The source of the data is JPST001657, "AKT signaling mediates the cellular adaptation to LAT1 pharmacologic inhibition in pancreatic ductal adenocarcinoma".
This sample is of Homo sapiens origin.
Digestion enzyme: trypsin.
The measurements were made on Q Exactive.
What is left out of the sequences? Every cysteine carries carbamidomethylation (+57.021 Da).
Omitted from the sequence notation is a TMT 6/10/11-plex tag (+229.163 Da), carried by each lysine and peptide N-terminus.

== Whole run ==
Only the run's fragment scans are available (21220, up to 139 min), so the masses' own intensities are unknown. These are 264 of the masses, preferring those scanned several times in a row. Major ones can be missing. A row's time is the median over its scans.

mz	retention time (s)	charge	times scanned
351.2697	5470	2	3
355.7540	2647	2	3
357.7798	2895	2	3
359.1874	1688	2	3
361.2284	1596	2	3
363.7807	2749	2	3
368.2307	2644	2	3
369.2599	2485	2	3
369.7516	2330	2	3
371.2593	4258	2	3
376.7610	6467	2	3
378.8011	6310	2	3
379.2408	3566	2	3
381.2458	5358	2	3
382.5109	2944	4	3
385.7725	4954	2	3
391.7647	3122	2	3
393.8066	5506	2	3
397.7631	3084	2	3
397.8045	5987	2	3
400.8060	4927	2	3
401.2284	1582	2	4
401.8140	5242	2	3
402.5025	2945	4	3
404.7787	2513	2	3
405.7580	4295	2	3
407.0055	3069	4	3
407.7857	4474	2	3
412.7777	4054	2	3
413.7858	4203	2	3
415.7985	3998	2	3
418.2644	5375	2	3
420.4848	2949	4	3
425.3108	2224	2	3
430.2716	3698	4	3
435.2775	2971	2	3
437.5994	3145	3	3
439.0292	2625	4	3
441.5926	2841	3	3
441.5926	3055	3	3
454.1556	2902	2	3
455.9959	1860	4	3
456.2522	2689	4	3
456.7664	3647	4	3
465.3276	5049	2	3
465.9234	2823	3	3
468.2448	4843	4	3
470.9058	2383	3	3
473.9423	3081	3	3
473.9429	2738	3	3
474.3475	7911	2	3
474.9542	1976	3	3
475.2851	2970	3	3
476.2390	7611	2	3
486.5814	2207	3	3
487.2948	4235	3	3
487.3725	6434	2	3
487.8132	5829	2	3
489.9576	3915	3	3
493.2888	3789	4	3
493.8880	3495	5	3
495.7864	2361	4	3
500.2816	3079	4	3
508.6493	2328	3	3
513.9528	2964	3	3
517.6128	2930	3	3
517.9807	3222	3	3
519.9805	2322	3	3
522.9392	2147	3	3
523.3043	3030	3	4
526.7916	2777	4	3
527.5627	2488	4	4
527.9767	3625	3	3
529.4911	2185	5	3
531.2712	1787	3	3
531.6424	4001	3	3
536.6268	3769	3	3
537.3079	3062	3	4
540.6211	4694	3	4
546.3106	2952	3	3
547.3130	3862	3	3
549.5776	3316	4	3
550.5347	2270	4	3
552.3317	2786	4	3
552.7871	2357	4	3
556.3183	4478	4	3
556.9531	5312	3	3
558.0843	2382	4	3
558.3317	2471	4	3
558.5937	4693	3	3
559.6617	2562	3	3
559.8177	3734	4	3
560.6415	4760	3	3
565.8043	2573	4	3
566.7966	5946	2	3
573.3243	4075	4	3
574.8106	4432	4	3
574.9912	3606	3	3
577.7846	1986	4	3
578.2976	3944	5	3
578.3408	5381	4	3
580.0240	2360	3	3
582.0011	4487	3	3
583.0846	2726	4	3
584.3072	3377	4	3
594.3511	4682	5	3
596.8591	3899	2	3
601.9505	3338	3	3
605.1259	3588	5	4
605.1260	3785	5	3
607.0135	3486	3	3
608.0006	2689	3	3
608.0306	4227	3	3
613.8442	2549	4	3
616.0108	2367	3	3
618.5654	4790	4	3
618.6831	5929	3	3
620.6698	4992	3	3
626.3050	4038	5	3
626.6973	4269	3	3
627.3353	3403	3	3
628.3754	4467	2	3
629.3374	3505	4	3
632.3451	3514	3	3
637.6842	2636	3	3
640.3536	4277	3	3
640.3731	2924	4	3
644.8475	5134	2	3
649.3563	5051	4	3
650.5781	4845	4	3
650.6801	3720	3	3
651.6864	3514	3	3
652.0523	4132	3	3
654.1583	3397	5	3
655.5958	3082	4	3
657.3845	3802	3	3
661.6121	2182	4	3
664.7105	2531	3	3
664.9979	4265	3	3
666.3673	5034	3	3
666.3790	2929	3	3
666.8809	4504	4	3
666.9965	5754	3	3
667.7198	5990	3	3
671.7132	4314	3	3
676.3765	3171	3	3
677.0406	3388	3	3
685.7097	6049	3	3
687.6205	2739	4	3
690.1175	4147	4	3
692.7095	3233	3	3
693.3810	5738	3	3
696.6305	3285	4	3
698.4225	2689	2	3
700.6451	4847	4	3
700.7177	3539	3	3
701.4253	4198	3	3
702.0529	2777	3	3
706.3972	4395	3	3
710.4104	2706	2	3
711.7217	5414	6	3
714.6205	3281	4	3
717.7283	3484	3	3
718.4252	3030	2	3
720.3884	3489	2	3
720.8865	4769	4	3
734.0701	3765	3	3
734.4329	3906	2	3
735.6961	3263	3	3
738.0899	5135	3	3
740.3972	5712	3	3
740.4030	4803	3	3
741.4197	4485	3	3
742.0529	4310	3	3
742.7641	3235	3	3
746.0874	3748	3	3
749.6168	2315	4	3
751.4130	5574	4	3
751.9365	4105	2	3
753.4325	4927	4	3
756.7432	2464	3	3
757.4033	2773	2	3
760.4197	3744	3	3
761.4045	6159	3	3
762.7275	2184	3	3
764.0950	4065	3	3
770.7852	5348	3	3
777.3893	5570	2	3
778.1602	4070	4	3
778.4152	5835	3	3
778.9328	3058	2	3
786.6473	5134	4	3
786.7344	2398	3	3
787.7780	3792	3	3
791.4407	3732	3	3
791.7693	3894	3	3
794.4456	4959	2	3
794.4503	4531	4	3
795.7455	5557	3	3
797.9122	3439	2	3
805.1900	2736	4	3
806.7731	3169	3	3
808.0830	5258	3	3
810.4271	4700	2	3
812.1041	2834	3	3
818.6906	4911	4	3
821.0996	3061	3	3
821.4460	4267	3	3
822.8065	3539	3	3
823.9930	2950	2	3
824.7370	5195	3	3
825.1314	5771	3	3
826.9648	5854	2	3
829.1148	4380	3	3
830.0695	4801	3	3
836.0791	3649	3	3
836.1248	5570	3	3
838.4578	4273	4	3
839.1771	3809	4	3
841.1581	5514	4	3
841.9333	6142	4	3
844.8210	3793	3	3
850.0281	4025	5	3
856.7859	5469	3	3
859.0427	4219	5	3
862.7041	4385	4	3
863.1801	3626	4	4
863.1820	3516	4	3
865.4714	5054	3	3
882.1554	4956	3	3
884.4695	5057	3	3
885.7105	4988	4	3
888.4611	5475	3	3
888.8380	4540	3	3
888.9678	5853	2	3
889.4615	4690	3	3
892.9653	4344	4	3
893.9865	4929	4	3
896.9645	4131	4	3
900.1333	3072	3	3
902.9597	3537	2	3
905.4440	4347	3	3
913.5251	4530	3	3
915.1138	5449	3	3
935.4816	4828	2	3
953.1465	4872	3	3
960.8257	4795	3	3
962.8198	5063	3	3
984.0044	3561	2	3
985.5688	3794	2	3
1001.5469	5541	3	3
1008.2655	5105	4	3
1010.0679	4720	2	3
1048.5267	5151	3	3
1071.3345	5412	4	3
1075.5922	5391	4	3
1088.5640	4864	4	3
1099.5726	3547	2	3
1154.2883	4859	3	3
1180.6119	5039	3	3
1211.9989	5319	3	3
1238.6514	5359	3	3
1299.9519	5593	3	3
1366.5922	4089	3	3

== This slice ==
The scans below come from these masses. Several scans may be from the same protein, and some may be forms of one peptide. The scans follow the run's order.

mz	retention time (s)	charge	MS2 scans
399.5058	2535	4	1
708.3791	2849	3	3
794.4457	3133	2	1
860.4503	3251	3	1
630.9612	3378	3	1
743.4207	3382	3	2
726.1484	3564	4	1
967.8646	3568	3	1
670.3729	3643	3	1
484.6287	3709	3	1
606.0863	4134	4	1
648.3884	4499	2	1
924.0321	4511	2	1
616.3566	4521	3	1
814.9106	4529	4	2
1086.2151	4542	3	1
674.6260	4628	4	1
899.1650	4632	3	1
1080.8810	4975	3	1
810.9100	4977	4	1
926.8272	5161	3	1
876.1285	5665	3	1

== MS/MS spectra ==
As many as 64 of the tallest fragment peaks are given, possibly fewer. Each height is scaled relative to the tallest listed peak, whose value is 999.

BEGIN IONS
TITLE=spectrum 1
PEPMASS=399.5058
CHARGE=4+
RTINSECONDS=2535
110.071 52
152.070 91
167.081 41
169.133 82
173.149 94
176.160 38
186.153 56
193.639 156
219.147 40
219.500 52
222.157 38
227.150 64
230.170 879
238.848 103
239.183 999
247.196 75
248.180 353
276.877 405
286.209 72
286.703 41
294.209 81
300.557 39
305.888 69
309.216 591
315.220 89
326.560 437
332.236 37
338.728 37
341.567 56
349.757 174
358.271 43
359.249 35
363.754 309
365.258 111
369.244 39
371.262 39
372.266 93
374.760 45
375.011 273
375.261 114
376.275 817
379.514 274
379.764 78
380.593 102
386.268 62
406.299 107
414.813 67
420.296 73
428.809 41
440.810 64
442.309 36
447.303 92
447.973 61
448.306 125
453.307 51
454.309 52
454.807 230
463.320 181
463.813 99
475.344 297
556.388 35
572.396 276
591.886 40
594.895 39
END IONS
Assignment: RKIS[Phospho]PVK (prob. 99%)
From: Tyrosyl-DNA phosphodiesterase 1 (TDP1, Q9NUW8)
Peak annotations: 193.639 [b1^2], 230.170 [intact tag], 286.209 [b3^3], 286.703 [y3^2], 359.249 [y1-NH3], 363.754 [b2-NH3^2], 372.266 [b2^2], 375.011 [parent-H3PO4^4], 375.261 [parent-H3PO4^4 iso1], 376.275 [y1], 386.268 [b1], 420.296 [b3-NH3^2], 428.809 [b3^2], 463.320 [b4-H3PO4^2], 475.344 [y2], 556.388 [y6-H3PO4^2], 572.396 [y3]

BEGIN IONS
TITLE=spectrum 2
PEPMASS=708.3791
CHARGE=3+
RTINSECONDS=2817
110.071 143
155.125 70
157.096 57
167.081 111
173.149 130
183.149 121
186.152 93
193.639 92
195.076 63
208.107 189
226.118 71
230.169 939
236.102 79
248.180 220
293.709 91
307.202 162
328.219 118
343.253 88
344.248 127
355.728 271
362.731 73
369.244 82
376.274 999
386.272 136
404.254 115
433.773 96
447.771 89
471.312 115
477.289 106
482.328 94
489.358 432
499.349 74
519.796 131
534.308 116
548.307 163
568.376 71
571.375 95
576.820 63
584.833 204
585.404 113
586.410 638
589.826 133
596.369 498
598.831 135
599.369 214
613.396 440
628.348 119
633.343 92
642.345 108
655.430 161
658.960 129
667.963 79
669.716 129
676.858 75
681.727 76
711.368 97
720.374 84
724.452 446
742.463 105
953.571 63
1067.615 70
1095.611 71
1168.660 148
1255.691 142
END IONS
Assignment: RINPPSSGGTSSS[Phospho]PIK (prob. 85%); alternatively RINPPSSGGTSS[Phospho]SPIK (prob. 10%)
These differ only in where the modification sits.
From: Isoform 6 of POU domain, class 2, transcription factor 1 (POU2F1, P14859-6) (or a close relative)
Peak annotations under the best match: 193.639 [b1^2], 230.169 [intact tag], 293.709 [y3^2], 307.202 [b3^2], 328.219 [y4-H3PO4^2], 355.728 [b4^2], 376.274 [y1], 386.272 [b1], 404.254 [b5^2], 447.771 [b6^2], 482.328 [b2-NH3], 489.358 [y2], 499.349 [b2], 519.796 [b8^2], 548.307 [b9^2], 585.404 [a3], 586.410 [y3], 589.826 [b10-H2O^2], 596.369 [b3-NH3], 598.831 [b10^2], 613.396 [b3], 633.343 [b11-H2O^2], 642.345 [b11^2], 655.430 [y4-H3PO4], 676.858 [b12-H2O^2], 720.374 [b13-H3PO4^2], 742.463 [y5-H3PO4], 1067.615 [a9], 1095.611 [b9]

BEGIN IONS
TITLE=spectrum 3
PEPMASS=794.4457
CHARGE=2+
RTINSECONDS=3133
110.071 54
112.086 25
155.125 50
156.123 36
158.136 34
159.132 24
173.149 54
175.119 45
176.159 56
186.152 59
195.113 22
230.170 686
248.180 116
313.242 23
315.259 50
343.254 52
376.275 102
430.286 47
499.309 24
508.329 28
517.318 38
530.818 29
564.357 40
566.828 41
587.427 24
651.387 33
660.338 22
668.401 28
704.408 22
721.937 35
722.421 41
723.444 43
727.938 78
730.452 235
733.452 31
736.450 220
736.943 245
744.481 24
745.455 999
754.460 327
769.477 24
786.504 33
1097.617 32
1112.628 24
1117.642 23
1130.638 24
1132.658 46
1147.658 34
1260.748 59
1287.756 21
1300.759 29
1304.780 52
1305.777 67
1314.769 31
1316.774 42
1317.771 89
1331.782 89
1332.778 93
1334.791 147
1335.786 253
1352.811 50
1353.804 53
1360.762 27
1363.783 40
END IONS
Assignment: LSSLRAS[Phospho]TSK (prob. 90%)
From: Small ribosomal subunit protein eS6 (RPS6, P62753)
Peak annotations: 112.086 [immonium R-NH3], 230.170 [intact tag], 315.259 [a1], 343.254 [b1], 376.275 [y1], 430.286 [b2], 499.309 [b3-H2O], 517.318 [b3], 530.818 [y8-H3PO4^2], 564.357 [y3], 704.408 [y5-H3PO4], 745.455 [parent-H3PO4^2], 769.477 [b5-NH3], 786.504 [b5], 1147.658 [y9-H3PO4]

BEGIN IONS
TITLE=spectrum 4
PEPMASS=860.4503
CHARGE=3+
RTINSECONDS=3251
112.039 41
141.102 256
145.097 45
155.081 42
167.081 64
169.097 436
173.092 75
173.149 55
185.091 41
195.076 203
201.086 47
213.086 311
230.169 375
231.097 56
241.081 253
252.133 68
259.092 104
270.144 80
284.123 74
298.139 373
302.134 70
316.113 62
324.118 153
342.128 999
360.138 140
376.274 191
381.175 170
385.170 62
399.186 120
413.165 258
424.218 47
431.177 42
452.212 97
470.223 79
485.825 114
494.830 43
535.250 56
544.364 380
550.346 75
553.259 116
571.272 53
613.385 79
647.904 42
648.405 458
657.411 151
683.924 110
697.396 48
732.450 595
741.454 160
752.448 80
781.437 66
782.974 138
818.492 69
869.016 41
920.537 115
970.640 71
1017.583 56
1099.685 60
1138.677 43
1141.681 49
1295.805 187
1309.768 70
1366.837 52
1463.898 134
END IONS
Assignment: no peptide assigned

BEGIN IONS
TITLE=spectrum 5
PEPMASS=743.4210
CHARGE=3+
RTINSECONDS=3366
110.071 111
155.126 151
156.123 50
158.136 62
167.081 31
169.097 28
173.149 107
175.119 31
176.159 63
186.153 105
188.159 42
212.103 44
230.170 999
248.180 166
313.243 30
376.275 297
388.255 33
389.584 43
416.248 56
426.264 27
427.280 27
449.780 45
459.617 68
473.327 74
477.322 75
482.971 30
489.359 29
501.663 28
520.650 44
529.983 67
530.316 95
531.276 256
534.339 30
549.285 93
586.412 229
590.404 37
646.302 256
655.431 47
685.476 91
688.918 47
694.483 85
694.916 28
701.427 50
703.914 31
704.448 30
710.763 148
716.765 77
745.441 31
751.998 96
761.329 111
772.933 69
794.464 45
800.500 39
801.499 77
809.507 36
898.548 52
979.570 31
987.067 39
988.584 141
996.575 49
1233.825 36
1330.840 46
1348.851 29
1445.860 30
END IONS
Assignment: no peptide assigned

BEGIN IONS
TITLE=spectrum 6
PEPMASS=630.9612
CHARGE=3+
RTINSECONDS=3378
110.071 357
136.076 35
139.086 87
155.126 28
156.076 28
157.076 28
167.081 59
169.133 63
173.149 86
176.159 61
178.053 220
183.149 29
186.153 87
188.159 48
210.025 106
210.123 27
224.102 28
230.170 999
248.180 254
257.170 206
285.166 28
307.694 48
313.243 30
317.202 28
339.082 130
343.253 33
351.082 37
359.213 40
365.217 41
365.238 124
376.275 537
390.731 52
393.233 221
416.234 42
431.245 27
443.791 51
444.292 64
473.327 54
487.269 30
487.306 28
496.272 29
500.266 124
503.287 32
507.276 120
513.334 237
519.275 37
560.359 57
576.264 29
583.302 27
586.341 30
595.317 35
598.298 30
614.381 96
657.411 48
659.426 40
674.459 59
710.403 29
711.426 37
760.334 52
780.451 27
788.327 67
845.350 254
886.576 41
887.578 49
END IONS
Assignment: S[Phospho]QS[Phospho]PM[Oxidation]FPPTHK (prob. 90%)
From: Spermatogenesis-associated protein 31C1 (SPATA31C1, P0DKV0) (or a close relative)
Peak annotations: 110.071 [immonium H], 230.170 [intact tag], 257.170 [y2^2], 307.694 [y3^2], 376.275 [y1], 513.334 [y2], 598.298 [parent-H3PO4^3], 614.381 [y3]

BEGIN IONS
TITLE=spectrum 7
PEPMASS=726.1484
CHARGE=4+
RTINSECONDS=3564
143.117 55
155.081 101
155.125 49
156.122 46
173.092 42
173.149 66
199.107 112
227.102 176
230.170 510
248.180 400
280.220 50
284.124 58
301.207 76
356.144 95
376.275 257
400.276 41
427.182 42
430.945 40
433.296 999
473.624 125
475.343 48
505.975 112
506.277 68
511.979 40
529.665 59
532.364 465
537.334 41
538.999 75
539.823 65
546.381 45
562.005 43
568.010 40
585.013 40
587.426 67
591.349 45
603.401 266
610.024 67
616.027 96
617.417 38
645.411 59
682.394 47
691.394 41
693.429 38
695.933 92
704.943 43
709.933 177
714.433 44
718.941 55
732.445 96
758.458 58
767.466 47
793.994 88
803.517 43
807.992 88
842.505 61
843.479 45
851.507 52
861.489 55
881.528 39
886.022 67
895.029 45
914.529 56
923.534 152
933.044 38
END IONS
Assignment: KFS[Phospho]KEEPVSSGPEEAVGK (prob. 99%)
From: Nucleolar protein 56 (NOP56, O00567)
Peak annotations: 155.081 [internal-GP], 199.107 [internal-EP-CO], 227.102 [internal-EP], 230.170 [intact tag], 284.124 [internal-GPE], 356.144 [internal-EEP], 376.275 [y1], 427.182 [internal-PEEA], 433.296 [y2], 532.364 [y3], 587.426 [b1], 603.401 [y4], 645.411 [b5-H3PO4^2], 709.933 [b6-H3PO4^2], 714.433 [y5-H2O], 732.445 [y5], 758.458 [b7-H3PO4^2], 803.517 [b3-H3PO4], 807.992 [b8-H3PO4^2], 843.479 [y6-H2O], 851.507 [b9-H3PO4^2], 861.489 [y6], 895.029 [b10-H3PO4^2], 923.534 [b11-H3PO4^2]

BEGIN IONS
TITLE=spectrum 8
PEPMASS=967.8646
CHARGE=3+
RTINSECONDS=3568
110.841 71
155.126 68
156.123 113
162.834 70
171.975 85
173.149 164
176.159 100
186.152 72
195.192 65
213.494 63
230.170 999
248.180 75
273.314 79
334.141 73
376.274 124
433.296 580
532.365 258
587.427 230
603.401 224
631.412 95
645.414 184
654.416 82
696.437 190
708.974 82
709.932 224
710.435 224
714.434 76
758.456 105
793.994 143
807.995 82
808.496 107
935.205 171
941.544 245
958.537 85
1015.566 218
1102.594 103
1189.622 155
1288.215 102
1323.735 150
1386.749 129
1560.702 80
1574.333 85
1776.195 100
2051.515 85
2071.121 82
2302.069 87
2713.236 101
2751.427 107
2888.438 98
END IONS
Same neutral mass as scan 7, at another charge and at about the same time. Recurring here: scan 7's b1, y1, y2, y3 and y4.
Assignment: KFS[Phospho]KEEPVSSGPEEAVGK (prob. 99%)
From: Nucleolar protein 56 (NOP56, O00567)
Peak annotations: 230.170 [intact tag], 376.274 [y1], 433.296 [y2], 532.365 [y3], 587.427 [b1], 603.401 [y4], 645.414 [b5-H3PO4^2], 709.932 [b6-H3PO4^2], 710.435 [b6-H3PO4^2 iso1], 714.434 [y5-H2O], 758.456 [b7-H3PO4^2], 807.995 [b8-H3PO4^2], 808.496 [b8-H3PO4^2 iso1], 935.205 [parent-H3PO4^3], 958.537 [y7], 1015.566 [y8], 1102.594 [y9], 1189.622 [y10]

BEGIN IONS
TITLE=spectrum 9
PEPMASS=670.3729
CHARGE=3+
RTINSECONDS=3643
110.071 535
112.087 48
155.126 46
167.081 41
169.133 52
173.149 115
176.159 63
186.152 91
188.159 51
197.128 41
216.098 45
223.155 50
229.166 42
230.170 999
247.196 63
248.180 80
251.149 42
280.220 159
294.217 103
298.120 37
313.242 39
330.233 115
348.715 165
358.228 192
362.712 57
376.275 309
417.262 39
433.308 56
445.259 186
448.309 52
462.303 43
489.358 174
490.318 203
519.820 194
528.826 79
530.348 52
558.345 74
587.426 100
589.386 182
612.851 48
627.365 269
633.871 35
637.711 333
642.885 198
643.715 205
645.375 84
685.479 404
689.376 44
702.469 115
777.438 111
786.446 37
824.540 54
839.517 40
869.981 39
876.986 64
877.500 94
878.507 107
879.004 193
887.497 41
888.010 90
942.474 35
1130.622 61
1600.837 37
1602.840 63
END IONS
Assignment: QSLS[Phospho]PMSQRPVLK (prob. 95%)
From: Protein diaphanous homolog 3 (DIAPH3, Q9NSV4)
Peak annotations: 112.087 [immonium R-NH3], 230.170 [intact tag], 330.233 [a1], 358.228 [b1], 376.275 [y1], 417.262 [a2], 445.259 [b2], 489.358 [y2], 530.348 [a3], 558.345 [b3], 627.365 [b4-H3PO4], 637.711 [parent-H3PO4^3], 642.885 [y9^2], 685.479 [y4]

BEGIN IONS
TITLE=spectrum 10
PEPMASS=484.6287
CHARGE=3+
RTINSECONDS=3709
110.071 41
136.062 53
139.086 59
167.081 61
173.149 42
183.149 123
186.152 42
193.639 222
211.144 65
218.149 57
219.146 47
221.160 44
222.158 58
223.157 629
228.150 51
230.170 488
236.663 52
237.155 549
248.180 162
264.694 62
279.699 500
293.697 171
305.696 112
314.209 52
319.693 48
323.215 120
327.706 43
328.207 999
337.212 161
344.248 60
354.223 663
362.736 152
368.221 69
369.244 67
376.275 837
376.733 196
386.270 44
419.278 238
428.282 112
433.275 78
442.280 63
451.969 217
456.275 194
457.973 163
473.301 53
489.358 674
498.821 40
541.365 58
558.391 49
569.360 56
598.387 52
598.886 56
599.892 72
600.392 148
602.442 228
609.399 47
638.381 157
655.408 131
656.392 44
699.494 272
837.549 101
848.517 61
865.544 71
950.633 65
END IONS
Assignment: RSLS[Phospho]PLIK (prob. 99%)
From: HAUS augmin-like complex subunit 6 (HAUS6, Q7Z4H7)
Peak annotations: 183.149 [internal-PL-CO], 193.639 [b1^2], 211.144 [internal-PL], 228.150 [b2-H2O^2], 230.170 [intact tag], 237.155 [b2^2], 293.697 [b3^2], 328.207 [b4-H3PO4^2], 376.275 [y1], 376.733 [b5-H3PO4^2], 386.270 [b1], 433.275 [b6-H3PO4^2], 451.969 [parent-H3PO4^3], 456.275 [b2-NH3], 473.301 [b2], 489.358 [y2], 558.391 [a3], 569.360 [b3-NH3], 602.442 [y3], 655.408 [b4-H3PO4], 699.494 [y4], 865.544 [b6-H3PO4]

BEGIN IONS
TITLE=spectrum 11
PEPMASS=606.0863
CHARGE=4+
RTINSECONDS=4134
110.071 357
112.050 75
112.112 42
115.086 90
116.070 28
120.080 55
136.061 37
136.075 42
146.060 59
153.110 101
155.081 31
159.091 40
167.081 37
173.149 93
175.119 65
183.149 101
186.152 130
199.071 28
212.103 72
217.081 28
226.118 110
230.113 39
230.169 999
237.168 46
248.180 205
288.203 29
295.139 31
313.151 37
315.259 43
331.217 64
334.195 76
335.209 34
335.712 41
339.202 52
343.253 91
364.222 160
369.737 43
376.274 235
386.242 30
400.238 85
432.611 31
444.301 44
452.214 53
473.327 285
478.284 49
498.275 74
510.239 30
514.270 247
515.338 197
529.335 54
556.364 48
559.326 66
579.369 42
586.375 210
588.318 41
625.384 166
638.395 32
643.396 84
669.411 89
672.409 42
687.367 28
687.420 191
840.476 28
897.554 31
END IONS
Assignment: TIAATPIQTLPQSQST[Phospho]PK as its M+1 isotope (prob. 90%); alternatively TIAATPIQTLPQSQS[Phospho]TPK as its M+1 isotope (prob. 5%)
These differ only in where the modification sits.
From: Isoform 6 of POU domain, class 2, transcription factor 1 (POU2F1, P14859-6) (or a close relative)
Peak annotations under the best match: 230.169 [intact tag], 237.168 [y2^2], 295.139 [internal-PQS-H2O], 313.151 [internal-PQS], 331.217 [b1], 339.202 [internal-PIQ], 376.274 [y1], 444.301 [b2], 473.327 [y2], 515.338 [b3], 556.364 [y3-H3PO4], 586.375 [b4], 643.396 [y4-H3PO4], 669.411 [b5-H2O], 687.420 [b5], 897.554 [b7]

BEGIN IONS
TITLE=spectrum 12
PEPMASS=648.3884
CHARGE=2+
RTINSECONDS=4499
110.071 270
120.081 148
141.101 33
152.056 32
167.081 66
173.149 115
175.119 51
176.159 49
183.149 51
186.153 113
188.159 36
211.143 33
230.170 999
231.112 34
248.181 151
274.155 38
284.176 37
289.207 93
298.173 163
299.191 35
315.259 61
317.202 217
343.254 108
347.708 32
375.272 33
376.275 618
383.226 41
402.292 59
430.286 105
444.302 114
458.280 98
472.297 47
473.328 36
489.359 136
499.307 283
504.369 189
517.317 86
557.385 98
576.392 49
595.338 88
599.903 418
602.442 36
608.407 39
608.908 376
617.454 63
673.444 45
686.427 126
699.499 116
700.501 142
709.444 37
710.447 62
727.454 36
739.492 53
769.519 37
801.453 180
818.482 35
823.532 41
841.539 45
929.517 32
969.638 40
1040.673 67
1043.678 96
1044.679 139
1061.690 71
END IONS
Relative to scan 10, this peptide measures about 156.10 Da lighter. Shared peaks include that scan's y1, y2, y3 and y4. Moved by the same mass: that scan's b2 to 317.202 (b1 here).
Assignment: SLS[Phospho]PLIK (prob. 90%)
From: HAUS augmin-like complex subunit 6 (HAUS6, Q7Z4H7)
Peak annotations: 230.170 [intact tag], 289.207 [a1], 317.202 [b1], 376.275 [y1], 402.292 [a2], 430.286 [b2], 489.359 [y2], 499.307 [b3-H3PO4], 602.442 [y3], 699.499 [y4], 709.444 [b5-H3PO4]

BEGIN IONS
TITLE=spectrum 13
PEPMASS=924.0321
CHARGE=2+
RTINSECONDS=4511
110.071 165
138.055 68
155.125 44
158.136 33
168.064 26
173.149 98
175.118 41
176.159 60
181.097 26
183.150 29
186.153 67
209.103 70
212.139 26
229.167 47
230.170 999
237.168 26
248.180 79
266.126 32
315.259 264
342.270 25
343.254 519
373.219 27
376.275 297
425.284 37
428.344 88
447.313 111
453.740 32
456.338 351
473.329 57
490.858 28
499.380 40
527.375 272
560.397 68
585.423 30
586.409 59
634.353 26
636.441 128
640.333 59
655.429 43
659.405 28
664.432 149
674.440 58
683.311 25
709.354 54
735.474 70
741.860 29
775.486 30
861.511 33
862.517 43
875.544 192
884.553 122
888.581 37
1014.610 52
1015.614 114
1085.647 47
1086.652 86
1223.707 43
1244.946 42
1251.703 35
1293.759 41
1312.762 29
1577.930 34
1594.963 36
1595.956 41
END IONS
Assignment: LIAHAGS[Phospho]LTNLAK (prob. 99%)
From: Nucleolar protein 56 (NOP56, O00567)
Peak annotations: 110.071 [immonium H], 209.103 [internal-AH], 230.170 [intact tag], 266.126 [internal-HAG], 315.259 [a1], 343.254 [b1], 376.275 [y1], 428.344 [a2], 447.313 [y2], 456.338 [b2], 499.380 [a3], 527.375 [b3], 560.397 [y3], 636.441 [a4], 664.432 [b4], 674.440 [y4], 735.474 [b5], 775.486 [y5], 861.511 [b7-H3PO4], 1014.610 [y8-H3PO4], 1085.647 [y9-H3PO4], 1293.759 [y11-H3PO4]

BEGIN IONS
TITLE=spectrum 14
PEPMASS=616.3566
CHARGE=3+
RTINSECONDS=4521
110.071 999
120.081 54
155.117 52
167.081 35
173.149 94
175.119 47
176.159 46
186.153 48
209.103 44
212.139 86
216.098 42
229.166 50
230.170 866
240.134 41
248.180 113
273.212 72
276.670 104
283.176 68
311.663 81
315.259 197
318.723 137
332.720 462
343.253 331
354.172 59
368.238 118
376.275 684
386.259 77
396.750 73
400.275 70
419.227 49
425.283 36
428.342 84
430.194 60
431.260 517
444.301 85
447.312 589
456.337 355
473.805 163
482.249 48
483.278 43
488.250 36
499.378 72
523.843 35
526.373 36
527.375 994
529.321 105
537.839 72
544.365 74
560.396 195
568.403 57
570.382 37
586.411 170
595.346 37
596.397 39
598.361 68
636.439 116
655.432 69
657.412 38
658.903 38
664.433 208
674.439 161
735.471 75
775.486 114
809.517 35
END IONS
The same neutral mass as scan 13, at another charge and at about the same time. Shared peaks include scan 13's b3, b4, b5, y1, y2, y3, y4 and y5.
Assignment: LIAHAGS[Phospho]LTNLAK (prob. 99%)
From: Nucleolar protein 56 (NOP56, O00567)
Peak annotations: 110.071 [immonium H], 209.103 [internal-AH], 216.098 [internal-TN], 230.170 [intact tag], 315.259 [a1], 332.720 [b4^2], 343.253 [b1], 368.238 [b5^2], 376.275 [y1], 396.750 [b6^2], 428.342 [a2], 431.260 [b7-H3PO4^2], 447.312 [y2], 456.337 [b2], 499.378 [a3], 527.375 [b3], 560.396 [y3], 595.346 [b10-H3PO4^2], 636.439 [a4], 657.412 [y4-NH3], 664.433 [b4], 674.439 [y4], 735.471 [b5], 775.486 [y5]

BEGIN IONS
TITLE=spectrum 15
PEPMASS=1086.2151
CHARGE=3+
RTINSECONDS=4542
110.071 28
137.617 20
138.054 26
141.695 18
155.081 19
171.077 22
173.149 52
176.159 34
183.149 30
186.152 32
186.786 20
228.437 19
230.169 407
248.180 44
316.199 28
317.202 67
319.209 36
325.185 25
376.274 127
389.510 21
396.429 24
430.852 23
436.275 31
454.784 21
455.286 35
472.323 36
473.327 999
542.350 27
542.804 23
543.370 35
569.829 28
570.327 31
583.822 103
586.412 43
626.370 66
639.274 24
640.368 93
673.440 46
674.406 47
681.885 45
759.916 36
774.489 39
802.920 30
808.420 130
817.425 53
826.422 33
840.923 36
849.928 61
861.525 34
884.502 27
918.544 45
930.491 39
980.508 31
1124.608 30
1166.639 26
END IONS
Assignment: SFSKEELM[Oxidation]SSDLEET[Phospho]AGSTSIPK (prob. 40%); alternatively SFSKEELM[Oxidation]SS[Phospho]DLEETAGSTSIPK (prob. 30%); alternatively SFSKEELM[Oxidation]S[Phospho]SDLEETAGSTSIPK (prob. 25%)
These differ only in where the modification sits.
From: Nucleolar protein 56 (NOP56, O00567)
Peak annotations under the best match: 230.169 [intact tag], 317.202 [b1], 376.274 [y1], 436.275 [a2], 454.784 [b4^2], 473.327 [y2], 583.822 [b6^2], 586.412 [y3], 640.368 [b7^2], 673.440 [y4], 774.489 [y5], 861.525 [y6], 918.544 [y7], 1166.639 [b6]

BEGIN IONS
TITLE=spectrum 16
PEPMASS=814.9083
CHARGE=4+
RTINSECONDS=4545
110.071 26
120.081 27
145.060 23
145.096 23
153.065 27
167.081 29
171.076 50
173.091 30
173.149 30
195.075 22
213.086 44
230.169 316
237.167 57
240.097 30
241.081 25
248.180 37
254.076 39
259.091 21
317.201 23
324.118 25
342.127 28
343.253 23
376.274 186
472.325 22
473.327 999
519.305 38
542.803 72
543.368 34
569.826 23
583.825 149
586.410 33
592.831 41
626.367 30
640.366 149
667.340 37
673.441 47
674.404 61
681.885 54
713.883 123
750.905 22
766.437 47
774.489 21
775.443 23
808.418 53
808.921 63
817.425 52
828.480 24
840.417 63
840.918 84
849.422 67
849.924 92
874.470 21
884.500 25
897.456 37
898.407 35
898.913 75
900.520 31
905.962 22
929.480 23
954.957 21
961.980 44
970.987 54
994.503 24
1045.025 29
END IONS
Assignment: SFSKEELM[Oxidation]SS[Phospho]DLEETAGSTSIPK (prob. 50%); alternatively SFSKEELM[Oxidation]S[Phospho]SDLEETAGSTSIPK (prob. 45%)
These differ only in where the modification sits.
From: Nucleolar protein 56 (NOP56, O00567)
Peak annotations under the best match: 120.081 [immonium F], 145.060 [internal-GS], 145.096 [internal-TA-CO], 173.091 [internal-TA], 230.169 [intact tag], 237.167 [y2^2], 241.081 [internal-EE-H2O], 259.091 [internal-EE], 317.201 [b1], 376.274 [y1], 473.327 [y2], 519.305 [b5^2], 583.825 [b6^2], 586.410 [y3], 640.366 [b7^2], 673.441 [y4], 713.883 [b8^2], 774.489 [y5], 849.422 [b11-H3PO4^2], 849.924 [b11-H3PO4^2 iso1], 898.407 [b11^2], 905.962 [b12-H3PO4^2], 954.957 [b12^2]

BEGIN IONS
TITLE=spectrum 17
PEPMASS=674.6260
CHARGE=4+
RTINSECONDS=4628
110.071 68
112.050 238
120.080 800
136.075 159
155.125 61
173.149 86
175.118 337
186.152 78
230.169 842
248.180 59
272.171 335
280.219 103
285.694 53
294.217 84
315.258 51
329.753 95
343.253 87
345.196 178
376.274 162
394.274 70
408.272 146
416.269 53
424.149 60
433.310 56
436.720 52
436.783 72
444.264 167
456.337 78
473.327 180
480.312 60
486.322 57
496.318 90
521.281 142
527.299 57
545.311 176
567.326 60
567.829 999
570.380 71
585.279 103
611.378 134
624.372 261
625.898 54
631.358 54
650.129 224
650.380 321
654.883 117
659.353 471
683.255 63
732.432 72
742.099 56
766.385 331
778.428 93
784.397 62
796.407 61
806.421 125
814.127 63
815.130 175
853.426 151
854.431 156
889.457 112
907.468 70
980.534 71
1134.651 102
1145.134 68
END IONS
Assignment: KVEGFDLVQKPS[Phospho]YYVR (prob. 85%); alternatively another sequence or form (prob. 15%)
From: Perilipin-2 (PLIN2, Q99541)
Peak annotations: 120.080 [immonium F], 136.075 [immonium Y], 175.118 [y1], 230.169 [intact tag], 294.217 [b1^2], 408.272 [b3^2], 436.783 [b4^2], 521.281 [y10^3], 567.829 [b6^2], 611.378 [b10^3], 624.372 [b7^2], 650.129 [parent-H3PO4^4], 650.380 [parent-H3PO4^4 iso1], 732.432 [y10-H3PO4^2], 766.385 [y6-H3PO4], 1134.651 [b6]

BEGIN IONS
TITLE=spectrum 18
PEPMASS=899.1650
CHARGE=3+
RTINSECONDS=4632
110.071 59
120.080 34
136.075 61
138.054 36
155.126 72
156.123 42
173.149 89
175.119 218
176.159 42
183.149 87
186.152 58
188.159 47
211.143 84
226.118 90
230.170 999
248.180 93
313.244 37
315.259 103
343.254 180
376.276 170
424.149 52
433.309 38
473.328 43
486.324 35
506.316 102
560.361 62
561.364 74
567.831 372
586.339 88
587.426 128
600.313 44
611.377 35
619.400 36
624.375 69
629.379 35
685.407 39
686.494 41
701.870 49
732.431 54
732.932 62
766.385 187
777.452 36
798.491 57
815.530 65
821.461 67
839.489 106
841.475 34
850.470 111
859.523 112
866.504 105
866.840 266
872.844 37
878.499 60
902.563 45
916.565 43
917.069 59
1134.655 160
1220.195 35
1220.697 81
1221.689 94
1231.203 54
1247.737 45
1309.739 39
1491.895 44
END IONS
The same neutral mass as scan 17, at another charge and at about the same time. Shared peaks include that scan's b6, b6^2, b7^2 and y1.
Assignment: KVEGFDLVQKPS[Phospho]YYVR (prob. 99%)
From: Perilipin-2 (PLIN2, Q99541)
Peak annotations: 120.080 [immonium F], 136.075 [immonium Y], 175.119 [y1], 230.170 [intact tag], 567.831 [b6^2], 587.426 [b1], 600.313 [y4], 624.375 [b7^2], 686.494 [b2], 732.431 [y10-H3PO4^2], 732.932 [y10-H3PO4^2 iso1], 766.385 [y6-H3PO4], 815.530 [b3], 866.504 [parent-H3PO4^3], 866.840 [parent-H3PO4^3 iso1], 916.565 [b10^2], 917.069 [b10^2 iso1], 1134.655 [b6], 1247.737 [b7]

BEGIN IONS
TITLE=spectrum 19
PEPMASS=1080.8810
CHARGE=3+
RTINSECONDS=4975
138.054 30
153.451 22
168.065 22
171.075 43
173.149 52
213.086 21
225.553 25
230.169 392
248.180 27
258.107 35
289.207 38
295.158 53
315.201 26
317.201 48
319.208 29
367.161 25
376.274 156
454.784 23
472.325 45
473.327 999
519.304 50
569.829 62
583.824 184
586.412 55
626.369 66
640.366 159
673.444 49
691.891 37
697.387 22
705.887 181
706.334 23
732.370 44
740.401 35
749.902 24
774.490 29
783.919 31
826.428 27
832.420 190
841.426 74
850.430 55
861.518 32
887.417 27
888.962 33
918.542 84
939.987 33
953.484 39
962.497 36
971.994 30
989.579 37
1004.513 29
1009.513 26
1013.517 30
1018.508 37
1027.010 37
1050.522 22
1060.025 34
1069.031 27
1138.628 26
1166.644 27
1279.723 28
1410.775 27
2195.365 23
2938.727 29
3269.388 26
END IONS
Assignment: SFSKEELMS[Phospho]SDLEETAGSTSIPK (prob. 85%); alternatively SFSKEELMSS[Phospho]DLEETAGSTSIPK (prob. 15%)
These differ only in where the modification sits.
From: Nucleolar protein 56 (NOP56, O00567)
Peak annotations under the best match: 230.169 [intact tag], 289.207 [a1], 317.201 [b1], 376.274 [y1], 454.784 [b4^2], 473.327 [y2], 519.304 [b5^2], 583.824 [b6^2], 586.412 [y3], 640.366 [b7^2], 673.444 [y4], 705.887 [b8^2], 740.401 [b9-H3PO4^2], 774.490 [y5], 783.919 [b10-H3PO4^2], 841.426 [b11-H3PO4^2], 861.518 [y6], 918.542 [y7], 962.497 [b13-H3PO4^2], 989.579 [y8], 1027.010 [b14-H3PO4^2], 1166.644 [b6], 1279.723 [b7], 1410.775 [b8]

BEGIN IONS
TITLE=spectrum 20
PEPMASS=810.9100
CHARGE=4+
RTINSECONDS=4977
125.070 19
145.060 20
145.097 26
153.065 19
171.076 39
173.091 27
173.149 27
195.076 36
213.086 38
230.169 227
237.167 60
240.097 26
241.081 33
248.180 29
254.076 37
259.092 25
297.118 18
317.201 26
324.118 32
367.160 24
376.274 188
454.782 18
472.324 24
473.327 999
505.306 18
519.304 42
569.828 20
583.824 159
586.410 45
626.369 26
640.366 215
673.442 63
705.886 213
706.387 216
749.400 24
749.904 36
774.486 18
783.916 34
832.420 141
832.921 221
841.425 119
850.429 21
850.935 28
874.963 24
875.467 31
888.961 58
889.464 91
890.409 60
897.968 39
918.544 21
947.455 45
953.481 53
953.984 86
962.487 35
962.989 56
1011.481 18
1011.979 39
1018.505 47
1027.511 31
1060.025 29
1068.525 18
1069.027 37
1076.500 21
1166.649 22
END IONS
Same neutral mass as scan 19, at another charge and at about the same time. A modification may sit on another residue here, which would move the fragments between the two sites. Recurring here: that scan's b7^2, b8^2, y1, y2, y3, y4, y5 and y7.
Assignment: SFSKEELMSS[Phospho]DLEETAGSTSIPK (prob. 80%); alternatively SFSKEELMS[Phospho]SDLEETAGSTSIPK (prob. 15%)
These differ only in where the modification sits.
From: Nucleolar protein 56 (NOP56, O00567)
Peak annotations under the best match: 145.060 [internal-GS], 145.097 [internal-TA-CO], 173.091 [internal-TA], 230.169 [intact tag], 237.167 [y2^2], 241.081 [internal-EE-H2O], 259.092 [internal-EE], 317.201 [b1], 376.274 [y1], 454.782 [b4^2], 473.327 [y2], 519.304 [b5^2], 583.824 [b6^2], 586.410 [y3], 640.366 [b7^2], 673.442 [y4], 705.886 [b8^2], 706.387 [b8^2 iso1], 749.400 [b9^2], 749.904 [b9^2 iso1], 774.486 [y5], 783.916 [b10-H3PO4^2], 841.425 [b11-H3PO4^2], 890.409 [b11^2], 897.968 [b12-H3PO4^2], 918.544 [y7], 962.487 [b13-H3PO4^2], 962.989 [b13-H3PO4^2 iso1], 1011.481 [b13^2], 1011.979 [b13^2 iso1], 1166.649 [b6]

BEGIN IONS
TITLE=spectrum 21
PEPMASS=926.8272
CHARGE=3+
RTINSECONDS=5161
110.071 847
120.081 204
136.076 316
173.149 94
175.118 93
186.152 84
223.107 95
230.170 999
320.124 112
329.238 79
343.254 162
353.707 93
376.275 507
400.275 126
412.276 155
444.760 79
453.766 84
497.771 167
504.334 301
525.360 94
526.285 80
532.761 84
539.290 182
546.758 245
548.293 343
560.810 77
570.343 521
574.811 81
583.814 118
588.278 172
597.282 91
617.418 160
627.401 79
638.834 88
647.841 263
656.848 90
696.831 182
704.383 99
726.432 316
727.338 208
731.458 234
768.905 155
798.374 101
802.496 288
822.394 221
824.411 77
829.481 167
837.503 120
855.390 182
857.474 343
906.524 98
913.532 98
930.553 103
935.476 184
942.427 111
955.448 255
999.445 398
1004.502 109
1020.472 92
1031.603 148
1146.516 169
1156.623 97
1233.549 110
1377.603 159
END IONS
Assignment: LS[Phospho]LSNMHTAQLELTQANLQK (prob. 95%)
From: Pericentrin (PCNT, O95613)
Peak annotations: 110.071 [immonium H], 230.170 [intact tag], 343.254 [b1], 376.275 [y1], 412.276 [b2-H3PO4], 497.771 [b7-H3PO4^2], 504.334 [y2], 525.360 [b3-H3PO4], 546.758 [b7^2], 548.293 [b8-H3PO4^2], 583.814 [b9-H3PO4^2], 588.278 [b8-H2O^2], 597.282 [b8^2], 617.418 [y3], 647.841 [b10-H3PO4^2], 696.831 [b10^2], 704.383 [b11-H3PO4^2], 726.432 [b5-H3PO4], 731.458 [y4], 768.905 [b12-H3PO4^2], 802.496 [y5], 824.411 [b5], 857.474 [b6-H3PO4], 913.532 [y6-NH3], 930.553 [y6], 955.448 [b6], 1031.603 [y7]

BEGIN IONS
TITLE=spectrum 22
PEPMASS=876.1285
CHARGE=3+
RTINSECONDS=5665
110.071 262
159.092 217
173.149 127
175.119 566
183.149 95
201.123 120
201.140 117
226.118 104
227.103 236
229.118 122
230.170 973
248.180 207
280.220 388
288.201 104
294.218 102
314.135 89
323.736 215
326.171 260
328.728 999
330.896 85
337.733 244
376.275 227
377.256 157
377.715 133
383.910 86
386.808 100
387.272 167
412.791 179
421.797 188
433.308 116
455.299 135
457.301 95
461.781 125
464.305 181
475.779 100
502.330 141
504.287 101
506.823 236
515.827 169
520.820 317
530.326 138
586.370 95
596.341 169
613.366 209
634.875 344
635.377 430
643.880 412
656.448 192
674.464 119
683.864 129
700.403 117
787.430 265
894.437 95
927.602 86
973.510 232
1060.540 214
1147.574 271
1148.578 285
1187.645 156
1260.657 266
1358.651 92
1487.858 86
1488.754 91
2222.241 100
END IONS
Assignment: KS[Phospho]PVGMLDLSSWSSPEVLR (prob. 99%)
From: Pericentrin (PCNT, O95613)
Peak annotations: 159.092 [immonium W], 175.119 [y1], 201.123 [internal-LS], 227.103 [internal-PE], 229.118 [internal-LD], 230.170 [intact tag], 288.201 [y2], 294.218 [b1^2], 314.135 [internal-SPE], 326.171 [internal-PEV], 328.728 [b2-H3PO4^2], 377.256 [b3-H3PO4^2], 377.715 [b2^2], 387.272 [y3], 455.299 [b5-H3PO4^2], 475.779 [b4^2], 504.287 [b5^2], 520.820 [b6-H3PO4^2], 596.341 [y5-NH3], 613.366 [y5], 634.875 [b8-H3PO4^2], 635.377 [b8-H3PO4^2 iso1], 656.448 [b2-H3PO4], 683.864 [b8^2], 700.403 [y6], 787.430 [y7], 973.510 [y8], 1060.540 [y9], 1147.574 [y10], 1148.578 [y10 iso1], 1260.657 [y11], 1358.651 [y12-NH3]

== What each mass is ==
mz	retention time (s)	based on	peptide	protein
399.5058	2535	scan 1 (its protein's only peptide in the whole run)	RKIS[Phospho]PVK	TDP1 (rests on one peptide)
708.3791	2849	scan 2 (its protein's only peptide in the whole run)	RINPPSSGGTSSS[Phospho]PIK (site uncertain)	POU2F1 (or a close relative) (rests on one peptide)
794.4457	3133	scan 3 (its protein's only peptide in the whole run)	LSSLRAS[Phospho]TSK	RPS6 (rests on one peptide)
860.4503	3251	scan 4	unlabelled	-
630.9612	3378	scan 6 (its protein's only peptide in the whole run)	S[Phospho]QS[Phospho]PM[Oxidation]FPPTHK	SPATA31C1 (or a close relative) (rests on one peptide)
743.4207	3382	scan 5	unlabelled	-
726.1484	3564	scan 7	KFS[Phospho]KEEPVSSGPEEAVGK	NOP56
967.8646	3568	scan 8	KFS[Phospho]KEEPVSSGPEEAVGK	NOP56
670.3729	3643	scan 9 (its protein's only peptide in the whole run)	QSLS[Phospho]PMSQRPVLK	DIAPH3 (rests on one peptide)
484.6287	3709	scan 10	RSLS[Phospho]PLIK	HAUS6
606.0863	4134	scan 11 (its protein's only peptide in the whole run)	TIAATPIQTLPQSQST[Phospho]PK as its M+1 isotope (site uncertain)	POU2F1 (or a close relative) (rests on one peptide)
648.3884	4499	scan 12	SLS[Phospho]PLIK	HAUS6
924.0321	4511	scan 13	LIAHAGS[Phospho]LTNLAK	NOP56
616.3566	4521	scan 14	LIAHAGS[Phospho]LTNLAK	NOP56
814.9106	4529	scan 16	SFSKEELM[Oxidation]SS[Phospho]DLEETAGSTSIPK (site uncertain)	NOP56
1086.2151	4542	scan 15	SFSKEELM[Oxidation]SSDLEET[Phospho]AGSTSIPK (site uncertain)	NOP56
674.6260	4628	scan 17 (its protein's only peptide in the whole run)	KVEGFDLVQKPS[Phospho]YYVR	PLIN2 (rests on one peptide)
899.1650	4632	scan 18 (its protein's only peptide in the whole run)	KVEGFDLVQKPS[Phospho]YYVR	PLIN2 (rests on one peptide)
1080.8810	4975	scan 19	SFSKEELMS[Phospho]SDLEETAGSTSIPK (site uncertain)	NOP56
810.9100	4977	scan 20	SFSKEELMSS[Phospho]DLEETAGSTSIPK (site uncertain)	NOP56
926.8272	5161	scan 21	LS[Phospho]LSNMHTAQLELTQANLQK	PCNT
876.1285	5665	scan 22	KS[Phospho]PVGMLDLSSWSSPEVLR	PCNT

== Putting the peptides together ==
- Scans 2 and 11: 2 peptides of Isoform 6 of POU domain, class 2, transcription factor 1 (POU2F1, P14859-6). These scans cover residues 278-295 and 459-474 of its 766 residues. Each could also come from a close relative.
- Scans 7, 8, 13, 14, 15, 16, 19 and 20: 3 peptides of Nucleolar protein 56 (NOP56, O00567). These scans cover residues 308-320, 511-533 and 561-578 of its 594 residues.
- Scans 10 and 12: 2 peptides of HAUS augmin-like complex subunit 6 (HAUS6, Q7Z4H7). These scans cover residues 905-912 of its 955 residues.
- Scans 21 and 22: 2 peptides of Pericentrin (PCNT, O95613). These scans cover residues 252-271 and 2213-2231 of its 3336 residues.